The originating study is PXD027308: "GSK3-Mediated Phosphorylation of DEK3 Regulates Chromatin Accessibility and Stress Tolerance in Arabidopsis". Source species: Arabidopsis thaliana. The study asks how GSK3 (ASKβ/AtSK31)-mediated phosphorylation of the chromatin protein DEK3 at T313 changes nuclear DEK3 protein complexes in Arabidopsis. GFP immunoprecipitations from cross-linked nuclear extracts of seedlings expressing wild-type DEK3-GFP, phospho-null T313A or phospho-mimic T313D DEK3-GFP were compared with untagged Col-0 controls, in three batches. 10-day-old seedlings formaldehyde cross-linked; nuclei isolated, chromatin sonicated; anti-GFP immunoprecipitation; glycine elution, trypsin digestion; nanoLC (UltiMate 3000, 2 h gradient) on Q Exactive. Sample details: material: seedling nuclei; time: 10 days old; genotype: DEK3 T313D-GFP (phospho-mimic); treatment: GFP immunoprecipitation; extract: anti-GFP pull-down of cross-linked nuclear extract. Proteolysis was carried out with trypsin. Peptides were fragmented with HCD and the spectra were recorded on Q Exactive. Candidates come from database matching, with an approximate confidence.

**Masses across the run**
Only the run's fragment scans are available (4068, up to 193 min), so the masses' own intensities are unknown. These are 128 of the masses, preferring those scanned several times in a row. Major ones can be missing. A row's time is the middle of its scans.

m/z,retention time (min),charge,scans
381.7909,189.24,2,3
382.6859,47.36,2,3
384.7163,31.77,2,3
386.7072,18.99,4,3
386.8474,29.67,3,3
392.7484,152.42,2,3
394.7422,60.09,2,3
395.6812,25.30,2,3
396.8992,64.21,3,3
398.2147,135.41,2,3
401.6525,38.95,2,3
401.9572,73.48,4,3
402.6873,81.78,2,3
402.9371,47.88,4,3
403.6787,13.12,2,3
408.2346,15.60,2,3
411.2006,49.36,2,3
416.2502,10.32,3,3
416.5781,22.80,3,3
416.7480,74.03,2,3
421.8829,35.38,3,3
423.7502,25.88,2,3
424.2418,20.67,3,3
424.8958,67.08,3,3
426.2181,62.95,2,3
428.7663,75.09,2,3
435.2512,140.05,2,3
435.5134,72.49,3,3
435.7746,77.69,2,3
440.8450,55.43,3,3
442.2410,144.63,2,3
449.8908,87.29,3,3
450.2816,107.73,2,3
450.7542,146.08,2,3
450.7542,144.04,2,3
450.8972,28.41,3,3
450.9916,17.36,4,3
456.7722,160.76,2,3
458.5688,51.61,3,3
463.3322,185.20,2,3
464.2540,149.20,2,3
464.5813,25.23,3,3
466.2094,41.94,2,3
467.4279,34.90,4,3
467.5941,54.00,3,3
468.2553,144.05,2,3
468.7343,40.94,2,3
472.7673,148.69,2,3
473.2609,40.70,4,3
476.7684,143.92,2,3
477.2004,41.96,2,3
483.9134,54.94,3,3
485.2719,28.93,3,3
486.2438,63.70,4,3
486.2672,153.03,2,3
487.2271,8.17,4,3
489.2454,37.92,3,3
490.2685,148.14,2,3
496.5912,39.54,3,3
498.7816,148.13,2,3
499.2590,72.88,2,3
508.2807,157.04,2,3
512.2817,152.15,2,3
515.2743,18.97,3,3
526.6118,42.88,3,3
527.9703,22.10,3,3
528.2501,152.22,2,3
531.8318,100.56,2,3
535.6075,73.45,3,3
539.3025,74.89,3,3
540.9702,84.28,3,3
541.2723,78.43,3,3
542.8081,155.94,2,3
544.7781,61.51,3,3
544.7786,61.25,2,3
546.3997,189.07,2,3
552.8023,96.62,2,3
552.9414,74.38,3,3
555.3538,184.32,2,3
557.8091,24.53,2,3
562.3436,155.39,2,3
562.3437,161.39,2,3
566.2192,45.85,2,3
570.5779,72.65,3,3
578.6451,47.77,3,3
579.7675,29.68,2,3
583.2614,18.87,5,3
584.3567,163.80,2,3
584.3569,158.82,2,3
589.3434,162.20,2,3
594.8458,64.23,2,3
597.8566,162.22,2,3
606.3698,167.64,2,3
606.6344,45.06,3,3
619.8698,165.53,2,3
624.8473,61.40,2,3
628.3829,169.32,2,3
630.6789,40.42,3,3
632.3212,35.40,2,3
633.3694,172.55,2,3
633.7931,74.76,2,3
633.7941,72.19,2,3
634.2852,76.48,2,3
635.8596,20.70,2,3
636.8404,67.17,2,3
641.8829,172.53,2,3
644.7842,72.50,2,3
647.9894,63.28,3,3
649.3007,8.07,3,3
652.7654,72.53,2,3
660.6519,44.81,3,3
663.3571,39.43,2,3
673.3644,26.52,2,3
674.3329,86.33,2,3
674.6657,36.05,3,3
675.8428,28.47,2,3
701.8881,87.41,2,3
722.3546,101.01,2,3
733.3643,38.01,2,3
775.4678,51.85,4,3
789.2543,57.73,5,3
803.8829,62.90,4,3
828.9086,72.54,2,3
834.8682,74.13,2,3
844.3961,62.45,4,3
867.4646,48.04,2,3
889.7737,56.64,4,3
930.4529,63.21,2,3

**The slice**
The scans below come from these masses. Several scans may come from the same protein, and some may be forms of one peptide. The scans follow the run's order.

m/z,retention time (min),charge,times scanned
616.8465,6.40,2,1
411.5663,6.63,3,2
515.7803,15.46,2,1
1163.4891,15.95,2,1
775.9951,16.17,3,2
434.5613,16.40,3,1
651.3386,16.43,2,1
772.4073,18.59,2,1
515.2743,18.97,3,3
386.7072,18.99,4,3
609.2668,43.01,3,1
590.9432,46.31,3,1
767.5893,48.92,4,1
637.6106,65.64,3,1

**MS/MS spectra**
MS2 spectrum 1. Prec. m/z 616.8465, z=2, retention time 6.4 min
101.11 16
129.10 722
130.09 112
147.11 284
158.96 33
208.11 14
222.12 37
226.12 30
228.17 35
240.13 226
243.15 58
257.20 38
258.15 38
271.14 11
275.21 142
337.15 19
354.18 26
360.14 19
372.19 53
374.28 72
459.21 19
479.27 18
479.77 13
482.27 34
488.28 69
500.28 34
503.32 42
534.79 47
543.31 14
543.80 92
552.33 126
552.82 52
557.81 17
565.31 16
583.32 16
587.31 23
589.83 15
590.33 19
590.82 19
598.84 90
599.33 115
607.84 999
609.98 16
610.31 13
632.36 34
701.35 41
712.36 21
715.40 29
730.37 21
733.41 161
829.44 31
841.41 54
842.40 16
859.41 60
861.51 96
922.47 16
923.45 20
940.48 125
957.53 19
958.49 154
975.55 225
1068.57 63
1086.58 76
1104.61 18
Matched peaks:
y1 +K 147.11
y2 +K 275.21
y3 +V 374.28
y4 +E 503.32
y5 +E 632.36
y6 +T 733.41
y7 +K 861.51
y8 +N 975.55
y8++ 488.28
y9++ +K 552.33
b2 +EK 258.15
b3 +N 372.19
b4 +K 500.28
b6 +TE 730.37
b7 +E 859.41
b8 +V 958.49
b9 +K 1086.58
b9++ 543.80
y1-H2O 129.10
y1-NH3 130.09
y2-H2O 257.20
y6-H2O 715.40
y8-H2O 957.53
y8-H2O++ 479.27
y8-NH3++ 479.77
b2-H2O 240.13
b3-H2O 354.18
b4-H2O 482.27
b5-H2O 583.32
b6-H2O 712.36
b7-H2O 841.41
b7-NH3 842.40
b8-H2O 940.48
b9-H2O 1068.57
b9-H2O++ 534.79
prec-H2O++ 607.84
internal VK 228.17
internal KN 243.15
internal TEE 360.14
internal TEEV 459.21
imm K 101.11
Putative peptide: EKNKTEEVKK [almost certain]
Source protein: DEK domain-containing chromatin-associated protein 3 (DEK3, Q9SUA1)

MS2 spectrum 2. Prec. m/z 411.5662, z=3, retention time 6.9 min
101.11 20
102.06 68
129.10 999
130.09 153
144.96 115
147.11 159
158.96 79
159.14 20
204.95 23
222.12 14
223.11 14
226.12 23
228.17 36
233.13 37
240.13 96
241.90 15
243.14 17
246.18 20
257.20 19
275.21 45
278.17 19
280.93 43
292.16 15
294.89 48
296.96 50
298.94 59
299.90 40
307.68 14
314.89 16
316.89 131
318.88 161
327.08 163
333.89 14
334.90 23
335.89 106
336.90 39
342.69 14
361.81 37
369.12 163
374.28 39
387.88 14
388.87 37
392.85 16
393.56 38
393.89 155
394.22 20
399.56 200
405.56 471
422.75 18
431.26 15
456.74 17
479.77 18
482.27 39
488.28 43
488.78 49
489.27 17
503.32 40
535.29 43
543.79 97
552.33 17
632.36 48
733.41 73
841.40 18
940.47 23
The same neutral mass as scan 1, at another charge and at about the same time. Recurring here: that scan's y1, y2, y3, y4, y5, y6, y8++ and y9++.
Matched peaks:
y1 +K 147.11
y2 +K 275.21
y3 +V 374.28
y4 +E 503.32
y5 +E 632.36
y6 +T 733.41
y7++ +K 431.26
y8++ +N 488.28
y9++ +K 552.33
b9++ 543.79
y1-H2O 129.10
y1-NH3 130.09
y2-H2O 257.20
y5-H2O++ 307.68
y7-NH3++ 422.75
b2-H2O 240.13
b4-H2O 482.27
b5-H2O++ 292.16
b7-H2O 841.40
b8-H2O 940.47
a1 102.06
prec-H2O+++ 405.56
imm K 101.11
y8++ M+1 488.78
Putative peptide: EKNKTEEVKK [almost certain]
Source protein: DEK domain-containing chromatin-associated protein 3 (DEK3, Q9SUA1)

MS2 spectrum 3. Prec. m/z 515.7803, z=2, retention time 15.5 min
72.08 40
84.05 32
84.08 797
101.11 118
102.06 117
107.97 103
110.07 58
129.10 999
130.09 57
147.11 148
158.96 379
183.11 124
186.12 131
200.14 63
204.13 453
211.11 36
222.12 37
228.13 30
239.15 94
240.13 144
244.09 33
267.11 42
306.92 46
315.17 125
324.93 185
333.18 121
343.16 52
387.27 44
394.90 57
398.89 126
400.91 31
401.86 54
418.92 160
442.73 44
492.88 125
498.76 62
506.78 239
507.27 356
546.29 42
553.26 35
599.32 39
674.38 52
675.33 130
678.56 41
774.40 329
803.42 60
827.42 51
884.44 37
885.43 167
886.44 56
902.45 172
Matched peaks:
y1 +K 147.11
y2 +G 204.13
y3 +E 333.18
y5 +NV 546.29
y6 +E 675.33
y7 +V 774.40
y8 +Q 902.45
b5 599.32
b7 +VE 827.42
b8 +G 884.44
b8++ 442.73
y1-H2O 129.10
y1-NH3 130.09
y2-H2O 186.12
y3-H2O 315.17
y8-NH3 885.43
b2-H2O 239.15
b2-NH3 240.13
a1 101.11
prec-H2O++ 506.78
prec-NH3++ 507.27
internal QV-CO 200.14
internal QV 228.13
internal EN 244.09
internal VEN 343.16
imm V 72.08
imm E-H2O 84.05
imm K-NH3 84.08
imm E 102.06
Putative peptide: KQVENVEGK [almost certain]
Source protein: DEK domain-containing chromatin-associated protein 3 (DEK3, Q9SUA1)

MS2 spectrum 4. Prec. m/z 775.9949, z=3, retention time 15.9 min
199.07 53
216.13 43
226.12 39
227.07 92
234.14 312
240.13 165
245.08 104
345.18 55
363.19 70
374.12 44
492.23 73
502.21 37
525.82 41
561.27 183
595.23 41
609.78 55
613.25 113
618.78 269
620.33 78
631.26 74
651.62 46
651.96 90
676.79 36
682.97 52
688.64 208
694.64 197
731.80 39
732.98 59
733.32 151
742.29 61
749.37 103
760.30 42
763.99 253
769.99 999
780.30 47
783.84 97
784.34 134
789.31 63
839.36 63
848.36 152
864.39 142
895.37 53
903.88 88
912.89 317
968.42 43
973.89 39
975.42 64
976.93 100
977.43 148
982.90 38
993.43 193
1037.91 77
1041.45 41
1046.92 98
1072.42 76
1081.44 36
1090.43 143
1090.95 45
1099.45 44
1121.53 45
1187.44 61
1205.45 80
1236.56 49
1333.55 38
Matched peaks:
y2 +SK 234.14
y3 +E 363.19
y4 +E 492.23
y5 +K 620.33
y6 +E 749.37
y7 +D 864.39
y8 +E 993.43
y9 +K 1121.53
y9++ 561.27
y10 +D 1236.56
y10++ 618.78
y12++ +ND 733.32
y13++ +T 783.84
y14++ +E 848.36
y15++ +E 912.89
y16++ +K 976.93
y16+++ 651.62
y17++ +E 1041.45
y17+++ 694.64
y18+++ +D 732.98
b2 +ED 245.08
b3 +E 374.12
b4 +K 502.21
b5 +E 631.26
b6 +E 760.30
b9 +TND 1090.43
b10 +D 1205.45
b11 +K 1333.55
b12++ +E 731.80
b13++ +D 789.31
b17++ 1046.92
y2-H2O 216.13
y3-H2O 345.18
y8-H2O 975.42
y10-H2O++ 609.78
y14-H2O++ 839.36
y15-H2O++ 903.88
y16-NH3++ 968.42
b2-H2O 227.07
b5-H2O 613.25
b6-H2O 742.29
b9-H2O 1072.42
b10-H2O 1187.44
b13-H2O++ 780.30
b16-NH3++ 973.89
b17-H2O++ 1037.91
b18-H2O++ 1081.44
prec-H2O+++ 769.99
y16+++ M+1 651.96
y13++ M+1 784.34
y16++ M+1 977.43
Putative peptide: EDEKEETNDDKEDEKEESK [almost certain]
Source protein: DEK domain-containing chromatin-associated protein 3 (DEK3, Q9SUA1)

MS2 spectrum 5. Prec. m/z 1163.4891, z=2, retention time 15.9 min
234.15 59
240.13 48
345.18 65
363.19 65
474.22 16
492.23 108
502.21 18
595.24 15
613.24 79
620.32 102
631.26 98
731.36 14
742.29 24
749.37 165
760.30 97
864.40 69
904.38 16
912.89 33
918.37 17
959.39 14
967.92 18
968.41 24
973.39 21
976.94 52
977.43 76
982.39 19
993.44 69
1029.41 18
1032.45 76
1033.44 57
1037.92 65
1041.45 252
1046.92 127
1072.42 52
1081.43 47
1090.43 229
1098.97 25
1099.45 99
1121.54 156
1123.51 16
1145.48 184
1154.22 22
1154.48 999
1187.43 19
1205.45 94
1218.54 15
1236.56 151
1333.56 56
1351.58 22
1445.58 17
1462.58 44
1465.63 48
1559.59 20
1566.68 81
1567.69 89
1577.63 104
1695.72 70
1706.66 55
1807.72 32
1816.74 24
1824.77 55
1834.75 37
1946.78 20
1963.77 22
The same neutral mass as scan 4, at another charge and at about the same time. Recurring here: that scan's y6, y7, y8, y9, y10, y15++, y16++ and y17++.
Matched peaks:
y2 +SK 234.15
y3 +E 363.19
y4 +E 492.23
y5 +K 620.32
y6 +E 749.37
y7 +D 864.40
y8 +E 993.44
y9 +K 1121.54
y10 +D 1236.56
y11 +D 1351.58
y12 +N 1465.63
y13 +T 1566.68
y14 +E 1695.72
y15 +E 1824.77
y15++ 912.89
y16++ +K 976.94
y17++ +E 1041.45
y18++ +D 1098.97
b4 502.21
b5 +E 631.26
b6 +E 760.30
b9 +TND 1090.43
b10 +D 1205.45
b11 +K 1333.56
b12 +E 1462.58
b13 +D 1577.63
b14 +E 1706.66
b15 +K 1834.75
b16 +E 1963.77
b16++ 982.39
b17++ +E 1046.92
y3-H2O 345.18
y4-H2O 474.22
y6-H2O 731.36
y10-H2O 1218.54
y15-NH3 1807.72
y15-NH3++ 904.38
y16-H2O++ 967.92
y16-NH3++ 968.41
y17-H2O++ 1032.45
b5-H2O 613.24
b6-H2O 742.29
b9-H2O 1072.42
b10-H2O 1187.43
b12-NH3 1445.58
b13-H2O 1559.59
b15-H2O 1816.74
b16-NH3 1946.78
b16-H2O++ 973.39
b17-H2O++ 1037.92
b18-H2O++ 1081.43
prec-H2O++ 1154.48
y16++ M+1 977.43
y13 M+1 1567.69
Putative peptide: EDEKEETNDDKEDEKEESK [almost certain]
Source protein: DEK domain-containing chromatin-associated protein 3 (DEK3, Q9SUA1)

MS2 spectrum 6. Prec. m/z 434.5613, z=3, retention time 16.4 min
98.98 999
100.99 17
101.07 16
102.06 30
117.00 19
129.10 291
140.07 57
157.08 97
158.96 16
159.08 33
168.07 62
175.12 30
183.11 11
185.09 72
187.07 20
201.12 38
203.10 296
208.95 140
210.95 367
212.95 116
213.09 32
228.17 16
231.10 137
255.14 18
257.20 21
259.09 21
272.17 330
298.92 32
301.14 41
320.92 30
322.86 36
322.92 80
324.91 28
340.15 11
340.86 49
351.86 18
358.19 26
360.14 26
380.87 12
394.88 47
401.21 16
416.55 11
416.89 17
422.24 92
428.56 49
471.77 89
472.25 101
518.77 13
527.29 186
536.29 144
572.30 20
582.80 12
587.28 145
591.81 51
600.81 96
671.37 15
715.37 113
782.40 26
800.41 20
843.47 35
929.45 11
Matched peaks:
y1 +R 175.12
y2 +P 272.17
y3 +E 401.21
y4 +A 472.25
y5 +D 587.28
y6 +K 715.37
y6++ 358.19
y7 +K 843.47
y7++ 422.24
y8++ +V 471.77
y9++ +E 536.29
y10++ +E 600.81
b2 +TE 231.10
b3 +E 360.14
y2-NH3 255.14
y9-H2O++ 527.29
y10-H2O++ 591.81
b2-H2O 213.09
a2 203.10
prec-H2O+++ 428.56
internal DA-CO 159.08
internal DA 187.07
internal VK 228.17
internal KK 257.20
internal EE 259.09
imm E 102.06
Putative peptide: TEEVKKDAEPR [almost certain]
Source protein: DEK domain-containing chromatin-associated protein 3 (DEK3, Q9SUA1)

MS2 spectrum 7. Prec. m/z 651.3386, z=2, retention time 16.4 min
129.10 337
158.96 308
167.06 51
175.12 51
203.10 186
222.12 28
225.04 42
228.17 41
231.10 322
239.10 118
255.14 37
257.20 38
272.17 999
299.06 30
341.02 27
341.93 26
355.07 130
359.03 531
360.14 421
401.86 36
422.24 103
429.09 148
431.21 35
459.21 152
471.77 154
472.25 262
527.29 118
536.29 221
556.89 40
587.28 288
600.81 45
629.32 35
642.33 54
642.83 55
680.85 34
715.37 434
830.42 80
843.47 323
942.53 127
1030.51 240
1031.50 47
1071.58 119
Same neutral mass as scan 6, at another charge and at about the same time. Recurring here: that scan's y4, y5, y6, y7, y7++, y8++, y9++ and y10++.
Matched peaks:
y1 +R 175.12
y2 +P 272.17
y4 +AE 472.25
y5 +D 587.28
y6 +K 715.37
y7 +K 843.47
y7++ 422.24
y8 +V 942.53
y8++ 471.77
y9 +E 1071.58
y9++ 536.29
y10++ +E 600.81
b2 +TE 231.10
b3 +E 360.14
b4 +V 459.21
b7 +KKD 830.42
b9 +AE 1030.51
y2-NH3 255.14
y9-H2O++ 527.29
a2 203.10
a4 431.21
prec-H2O++ 642.33
prec-NH3++ 642.83
internal VK 228.17
internal KK 257.20
Putative peptide: TEEVKKDAEPR [almost certain]
Source protein: DEK domain-containing chromatin-associated protein 3 (DEK3, Q9SUA1)

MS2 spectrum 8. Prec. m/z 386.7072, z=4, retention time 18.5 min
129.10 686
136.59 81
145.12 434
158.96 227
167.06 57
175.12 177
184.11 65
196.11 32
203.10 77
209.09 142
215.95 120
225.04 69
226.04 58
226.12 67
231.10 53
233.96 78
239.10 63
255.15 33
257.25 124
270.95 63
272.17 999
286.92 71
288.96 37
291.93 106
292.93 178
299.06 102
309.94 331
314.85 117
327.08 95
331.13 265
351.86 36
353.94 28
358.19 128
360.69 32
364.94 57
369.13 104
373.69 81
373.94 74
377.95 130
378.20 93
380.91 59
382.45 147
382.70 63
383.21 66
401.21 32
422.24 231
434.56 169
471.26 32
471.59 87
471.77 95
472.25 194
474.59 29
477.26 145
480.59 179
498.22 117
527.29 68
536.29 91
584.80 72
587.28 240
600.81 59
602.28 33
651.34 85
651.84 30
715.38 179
Relative to scan 7, this peptide measures about 242.14 Da heavier. Recurring here: scan 7's y2, y4, y5, y6, y7++, y8++, y9++ and y10++. Shifted by that mass: that scan's b3 to 602.28 (b5 here).
Matched peaks:
y1 +R 175.12
y2 +P 272.17
y2++ 136.59
y3 +E 401.21
y4 +A 472.25
y5 +D 587.28
y6 +K 715.38
y6++ 358.19
y7++ +K 422.24
y8++ +V 471.77
y8+++ 314.85
y9++ +E 536.29
y10++ +E 600.81
y11++ +T 651.34
y11+++ 434.56
y12+++ +K 477.26
b5 602.28
y2-NH3 255.15
y3-H2O 383.21
y9-H2O++ 527.29
b2-NH3 226.12
prec-NH3++++ 382.45
internal TE-CO 203.10
internal TE 231.10
prec-NH3++++ M+1 382.70
Putative peptide: NKTEEVKKDAEPR [almost certain]
Source protein: DEK domain-containing chromatin-associated protein 3 (DEK3, Q9SUA1)

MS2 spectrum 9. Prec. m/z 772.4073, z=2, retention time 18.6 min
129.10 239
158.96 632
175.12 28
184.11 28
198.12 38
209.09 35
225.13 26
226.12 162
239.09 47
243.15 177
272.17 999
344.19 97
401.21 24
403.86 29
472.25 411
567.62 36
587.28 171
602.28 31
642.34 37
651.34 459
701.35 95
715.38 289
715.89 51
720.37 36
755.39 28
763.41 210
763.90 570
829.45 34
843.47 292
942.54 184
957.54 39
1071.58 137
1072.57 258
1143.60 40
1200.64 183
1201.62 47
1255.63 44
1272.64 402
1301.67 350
The same neutral mass as scan 8, at another charge and at about the same time. The peaks in common include scan 8's b5, y1, y2, y3, y4, y5, y6 and y11++.
Matched peaks:
y1 +R 175.12
y2 +P 272.17
y3 +E 401.21
y4 +A 472.25
y5 +D 587.28
y6 +K 715.38
y7 +K 843.47
y8 +V 942.54
y9 +E 1071.58
y11 +TE 1301.67
y11++ 651.34
b2 +NK 243.15
b3 +T 344.19
b5 +EE 602.28
b6 +V 701.35
b7 +K 829.45
b8 +K 957.54
b9 +D 1072.57
b10 +A 1143.60
b11 +E 1272.64
y11-H2O++ 642.34
b2-H2O 225.13
b2-NH3 226.12
prec-H2O++ 763.41
prec-NH3++ 763.90
Putative peptide: NKTEEVKKDAEPR [almost certain]
Source protein: DEK domain-containing chromatin-associated protein 3 (DEK3, Q9SUA1)

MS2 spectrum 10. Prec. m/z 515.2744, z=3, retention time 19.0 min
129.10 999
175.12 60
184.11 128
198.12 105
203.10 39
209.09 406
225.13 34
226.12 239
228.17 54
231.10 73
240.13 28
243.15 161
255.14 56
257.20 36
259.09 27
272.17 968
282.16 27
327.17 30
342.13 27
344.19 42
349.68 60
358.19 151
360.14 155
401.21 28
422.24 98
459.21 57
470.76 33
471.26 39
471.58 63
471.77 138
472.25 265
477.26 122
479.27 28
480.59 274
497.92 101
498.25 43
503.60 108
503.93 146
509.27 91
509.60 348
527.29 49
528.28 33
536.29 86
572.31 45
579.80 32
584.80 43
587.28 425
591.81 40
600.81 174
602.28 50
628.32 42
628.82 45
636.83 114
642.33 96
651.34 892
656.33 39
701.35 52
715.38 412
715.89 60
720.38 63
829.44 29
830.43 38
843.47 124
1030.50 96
The same neutral mass as scan 9, in a different charge state and at about the same time. The peaks in common include scan 9's y1, y2, y3, y4, y5, y6, y7 and y11++.
Matched peaks:
y1 +R 175.12
y2 +P 272.17
y3 +E 401.21
y4 +A 472.25
y5 +D 587.28
y6 +K 715.38
y6++ 358.19
y7 +K 843.47
y7++ 422.24
y8++ +V 471.77
y9++ +E 536.29
y10++ +E 600.81
y11++ +T 651.34
y12+++ +K 477.26
b2 +NK 243.15
b3 +T 344.19
b5 +EE 602.28
b6 +V 701.35
b7 +K 829.44
b8++ +K 479.27
b10++ +DA 572.31
b11++ +E 636.83
y2-NH3 255.14
y6-NH3++ 349.68
y9-H2O++ 527.29
y10-H2O++ 591.81
y11-H2O++ 642.33
b2-H2O 225.13
b2-NH3 226.12
b3-NH3 327.17
b8-NH3++ 470.76
b11-NH3++ 628.32
prec-H2O+++ 509.27
prec-NH3+++ 509.60
internal TE-CO 203.10
internal VK 228.17
internal TE 231.10
internal KK 257.20
internal EE 259.09
internal TEE-H2O 342.13
internal TEE 360.14
internal TEEV 459.21
b11-NH3++ M+1 628.82
Putative peptide: NKTEEVKKDAEPR [almost certain]
Source protein: DEK domain-containing chromatin-associated protein 3 (DEK3, Q9SUA1)

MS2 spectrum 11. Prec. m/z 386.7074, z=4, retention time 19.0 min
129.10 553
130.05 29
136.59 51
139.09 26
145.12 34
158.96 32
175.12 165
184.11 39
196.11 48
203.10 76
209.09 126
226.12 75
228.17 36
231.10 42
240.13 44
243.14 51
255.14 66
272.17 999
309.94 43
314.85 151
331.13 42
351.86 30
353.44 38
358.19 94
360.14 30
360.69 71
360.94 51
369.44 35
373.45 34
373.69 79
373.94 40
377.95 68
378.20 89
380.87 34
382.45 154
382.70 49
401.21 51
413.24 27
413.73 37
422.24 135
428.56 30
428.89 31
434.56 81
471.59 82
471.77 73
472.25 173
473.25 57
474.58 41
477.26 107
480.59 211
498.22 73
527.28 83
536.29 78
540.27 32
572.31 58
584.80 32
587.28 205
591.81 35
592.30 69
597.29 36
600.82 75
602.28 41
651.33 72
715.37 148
Same neutral mass as scan 9, in a different charge state and at about the same time. The peaks in common include that scan's b5, y1, y2, y3, y4, y5, y6 and y11++.
Matched peaks:
y1 +R 175.12
y2 +P 272.17
y2++ 136.59
y3 +E 401.21
y4 +A 472.25
y5 +D 587.28
y6 +K 715.37
y6++ 358.19
y7++ +K 422.24
y8++ +V 471.77
y8+++ 314.85
y9++ +E 536.29
y10++ +E 600.82
y11++ +T 651.33
y11+++ 434.56
y12+++ +K 477.26
b2 +NK 243.14
b5 +TEE 602.28
b10++ 572.31
y2-NH3 255.14
y7-NH3++ 413.73
y9-H2O++ 527.28
y10-H2O++ 591.81
y10-NH3++ 592.30
b2-NH3 226.12
prec-NH3++++ 382.45
internal TE-CO 203.10
internal VK 228.17
internal TE 231.10
internal TEE 360.14
prec-NH3++++ M+1 382.70
Putative peptide: NKTEEVKKDAEPR [almost certain]
Source protein: DEK domain-containing chromatin-associated protein 3 (DEK3, Q9SUA1)

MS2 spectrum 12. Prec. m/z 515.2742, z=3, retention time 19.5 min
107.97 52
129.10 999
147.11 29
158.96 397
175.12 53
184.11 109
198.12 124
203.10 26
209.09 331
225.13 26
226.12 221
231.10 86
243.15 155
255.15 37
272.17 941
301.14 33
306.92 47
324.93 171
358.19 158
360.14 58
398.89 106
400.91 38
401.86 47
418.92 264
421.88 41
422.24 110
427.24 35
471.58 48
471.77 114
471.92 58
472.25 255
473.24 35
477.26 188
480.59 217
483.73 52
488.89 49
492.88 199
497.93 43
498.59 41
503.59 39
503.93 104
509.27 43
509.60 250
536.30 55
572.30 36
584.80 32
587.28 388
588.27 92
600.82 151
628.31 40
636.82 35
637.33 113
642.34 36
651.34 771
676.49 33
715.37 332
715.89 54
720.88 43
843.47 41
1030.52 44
Same neutral mass as scan 11, in a different charge state. Shared peaks include scan 11's y6, y6++, y7++, y8++, y9++, y10++, y11++ and y12+++.
Matched peaks:
y1 +R 175.12
y2 +P 272.17
y4 +AE 472.25
y5 +D 587.28
y6 +K 715.37
y6++ 358.19
y7 +K 843.47
y7++ 422.24
y8++ +V 471.77
y9++ +E 536.30
y10++ +E 600.82
y11++ +T 651.34
y12+++ +K 477.26
b2 +NK 243.15
b10++ 572.30
b11++ +E 636.82
y2-NH3 255.15
y11-H2O++ 642.34
b2-H2O 225.13
b2-NH3 226.12
b11-NH3++ 628.31
prec-H2O+++ 509.27
prec-NH3+++ 509.60
internal TE-CO 203.10
internal TE 231.10
internal TEE 360.14
Putative peptide: NKTEEVKKDAEPR [almost certain]
Source protein: DEK domain-containing chromatin-associated protein 3 (DEK3, Q9SUA1)

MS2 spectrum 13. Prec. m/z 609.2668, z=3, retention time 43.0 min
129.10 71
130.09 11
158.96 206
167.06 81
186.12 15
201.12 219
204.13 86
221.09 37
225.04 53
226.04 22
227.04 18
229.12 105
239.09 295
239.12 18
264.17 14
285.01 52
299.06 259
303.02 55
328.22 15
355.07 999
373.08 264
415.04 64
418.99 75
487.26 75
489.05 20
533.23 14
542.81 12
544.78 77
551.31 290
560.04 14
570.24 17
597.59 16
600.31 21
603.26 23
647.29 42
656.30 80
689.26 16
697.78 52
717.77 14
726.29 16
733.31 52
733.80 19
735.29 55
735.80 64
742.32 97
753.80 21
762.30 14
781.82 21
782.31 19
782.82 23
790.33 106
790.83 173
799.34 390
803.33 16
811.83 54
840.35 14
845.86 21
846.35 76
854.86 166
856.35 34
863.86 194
Matched peaks:
y2 +GK 204.13
y11++ 656.30
y13++ +GD 742.32
y14++ +N 799.34
y14+++ 533.23
y15++ +E 863.86
b2 +VE 229.12
b12++ 697.78
b14++ +VE 811.83
b15++ +G 840.35
y1-H2O 129.10
y1-NH3 130.09
y2-H2O 186.12
y11-H2O++ 647.29
y13-H2O++ 733.31
y13-NH3++ 733.80
y14-H2O++ 790.33
y14-NH3++ 790.83
y15-H2O++ 854.86
b12-NH3++ 689.26
a2 201.12
prec-H2O+++ 603.26
Putative peptide: VENGDENKQVENVEGK and a calcium ion in place of two protons (+37.947 Da), position not fixed by the fragments [about even]
Source protein: DEK domain-containing chromatin-associated protein 3 (DEK3, Q9SUA1), if the peptide is right

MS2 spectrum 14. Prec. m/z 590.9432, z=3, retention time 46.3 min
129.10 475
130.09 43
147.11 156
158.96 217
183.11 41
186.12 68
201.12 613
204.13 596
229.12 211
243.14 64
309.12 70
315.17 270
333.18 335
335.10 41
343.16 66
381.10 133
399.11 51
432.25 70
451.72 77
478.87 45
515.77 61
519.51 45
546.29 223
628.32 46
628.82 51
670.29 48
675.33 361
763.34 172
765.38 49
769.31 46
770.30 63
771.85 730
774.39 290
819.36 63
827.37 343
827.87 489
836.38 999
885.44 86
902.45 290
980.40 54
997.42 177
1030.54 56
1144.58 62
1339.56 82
Matched peaks:
y1 +K 147.11
y2 +G 204.13
y3 +E 333.18
y4 +V 432.25
y5 +N 546.29
y6 +E 675.33
y7 +V 774.39
y8 +Q 902.45
y9 +K 1030.54
y9++ 515.77
y11++ +EN[Ammonia-loss] 628.82
y14++ +NGD 771.85
y15++ +E 836.38
b2 +VE 229.12
b3 +N 343.16
b9 997.42
b12 +VEN 1339.56
b12++ 670.29
y1-H2O 129.10
y1-NH3 130.09
y2-H2O 186.12
y8-NH3 885.44
y14-NH3++ 763.34
y15-H2O++ 827.37
y15-NH3++ 827.87
b9-NH3 980.40
a2 201.12
a3 315.17
internal GDEN[Ammonia-loss] 399.11
Putative peptide: VENGDEN[Ammonia-loss]KQVENVEGK [about even] / VEN[Ammonia-loss]GDENKQVENVEGK [less likely]
Localization is not certain.
Source protein: DEK domain-containing chromatin-associated protein 3 (DEK3, Q9SUA1), if the peptide is right

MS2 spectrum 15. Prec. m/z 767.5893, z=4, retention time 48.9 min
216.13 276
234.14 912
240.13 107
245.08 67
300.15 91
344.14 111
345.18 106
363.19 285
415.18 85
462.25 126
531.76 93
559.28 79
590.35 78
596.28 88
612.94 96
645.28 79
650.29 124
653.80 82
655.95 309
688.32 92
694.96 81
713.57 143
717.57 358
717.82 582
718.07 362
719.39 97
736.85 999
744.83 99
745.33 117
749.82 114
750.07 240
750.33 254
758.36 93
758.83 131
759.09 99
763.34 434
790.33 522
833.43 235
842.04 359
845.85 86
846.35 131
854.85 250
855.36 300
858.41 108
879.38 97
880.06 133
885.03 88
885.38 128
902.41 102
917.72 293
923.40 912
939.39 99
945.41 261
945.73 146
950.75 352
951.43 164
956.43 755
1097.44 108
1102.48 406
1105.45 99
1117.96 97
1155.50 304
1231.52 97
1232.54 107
Matched peaks:
y2 +SK 234.14
y3 +E 363.19
y4 +V 462.25
y5 +K 590.35
y6 +E 719.39
y7 +N 833.43
y9++ +ND 531.76
y10++ +E 596.28
y11++ +D 653.80
y14++ +GSE 790.33
y15++ +E 854.85
y16+++ +K 612.94
y17+++ +E 655.95
y19++ +ED 1105.45
y22+++ +SKV 842.04
y24+++ +DE 923.40
y25+++ +V 956.43
y25++++ 717.57
y26++++ +E 749.82
b3 +AEV 300.15
b4 +D 415.18
b8 858.41
b10 +ED 1102.48
b11 +E 1231.52
b13++ +KE 744.83
b20++ 1117.96
b24+++ 902.41
b25+++ +E 945.41
y2-H2O 216.13
y3-H2O 345.18
y11-NH3++ 645.28
y15-H2O++ 845.85
y15-NH3++ 846.35
prec-NH3++++ 763.34
internal DE 245.08
internal EVD 344.14
y25++++ M+1 717.82
y25++++ M+2 718.07
b13++ M+1 745.33
y26++++ M+1 750.07
y26++++ M+2 750.33
Putative peptide: AEVDESKVEDEKEGSEDENDNEKVESK [almost certain]
Source protein: DEK domain-containing chromatin-associated protein 3 (DEK3, Q9SUA1)

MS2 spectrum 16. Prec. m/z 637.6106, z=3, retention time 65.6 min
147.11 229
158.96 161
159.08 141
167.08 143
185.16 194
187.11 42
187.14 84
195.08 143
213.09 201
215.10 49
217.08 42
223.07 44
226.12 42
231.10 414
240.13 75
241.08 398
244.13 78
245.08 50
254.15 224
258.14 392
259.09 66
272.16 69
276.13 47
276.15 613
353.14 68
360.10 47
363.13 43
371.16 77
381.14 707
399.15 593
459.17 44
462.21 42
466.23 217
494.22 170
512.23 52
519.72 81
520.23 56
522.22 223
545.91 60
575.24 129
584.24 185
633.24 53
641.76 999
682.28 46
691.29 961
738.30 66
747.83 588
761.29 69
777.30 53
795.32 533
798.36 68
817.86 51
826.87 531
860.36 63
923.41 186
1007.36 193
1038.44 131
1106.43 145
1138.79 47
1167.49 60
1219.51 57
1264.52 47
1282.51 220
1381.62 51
Matched peaks:
y1 +K 147.11
y2 +E 276.15
y4 +MD 522.22
y6 +TD 738.30
y7 +G 795.32
y8 +K 923.41
y8++ 462.21
y9 +D 1038.44
y9++ 519.72
y10 +E 1167.49
y10++ 584.24
y11 +D 1282.51
y11++ 641.76
y12++ +V 691.29
y13++ +L 747.83
y14++ +T 798.36
y15++ +G 826.87
b2 +EE 259.09
y2-H2O 258.14
y7-H2O 777.30
y10-H2O++ 575.24
y11-NH3++ 633.24
y12-H2O++ 682.28
y15-H2O++ 817.86
b2-H2O 241.08
b4-H2O 399.15
b5-H2O 512.23
a2 231.10
internal GT 159.08
internal VD-CO 187.11
internal VD 215.10
internal TD 217.08
internal DK 244.13
internal DE 245.08
internal GTL-H2O 254.15
internal GTL 272.16
internal DED 360.10
internal VDED 459.17
Putative peptide: EEGTLVDEDKGTDMDEK [almost certain]
Source protein: DEK domain-containing chromatin-associated protein 3 (DEK3, Q9SUA1)

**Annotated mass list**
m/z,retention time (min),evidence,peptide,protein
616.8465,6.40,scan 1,EKNKTEEVKK,DEK3
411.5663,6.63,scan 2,EKNKTEEVKK,DEK3
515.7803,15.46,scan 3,KQVENVEGK,DEK3
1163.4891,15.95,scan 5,EDEKEETNDDKEDEKEESK,DEK3
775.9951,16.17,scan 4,EDEKEETNDDKEDEKEESK,DEK3
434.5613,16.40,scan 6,TEEVKKDAEPR,DEK3
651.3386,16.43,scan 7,TEEVKKDAEPR,DEK3
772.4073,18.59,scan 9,NKTEEVKKDAEPR,DEK3
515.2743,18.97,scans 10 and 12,NKTEEVKKDAEPR,DEK3
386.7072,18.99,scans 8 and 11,NKTEEVKKDAEPR,DEK3
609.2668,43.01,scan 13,VENGDENKQVENVEGK with a calcium ion in place of two protons (+37.947 Da); the site is not settled (only a guess),"DEK3, if the peptide is right"
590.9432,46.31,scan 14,VENGDEN[Ammonia-loss]KQVENVEGK (only a guess),"DEK3, if the peptide is right"
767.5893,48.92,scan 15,AEVDESKVEDEKEGSEDENDNEKVESK,DEK3
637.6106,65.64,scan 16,EEGTLVDEDKGTDMDEK,DEK3

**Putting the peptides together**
- Scans 1, 2, 3, 4, 5, 6, 7, 8, 9, 10, 11, 12, 15 and 16: 7 peptides of DEK domain-containing chromatin-associated protein 3 (DEK3, Q9SUA1). These scans cover residues 183-199, 207-215, 233-259, 263-281 and 298-312 of its 763 residues. Scans 13 and 14 may belong here too.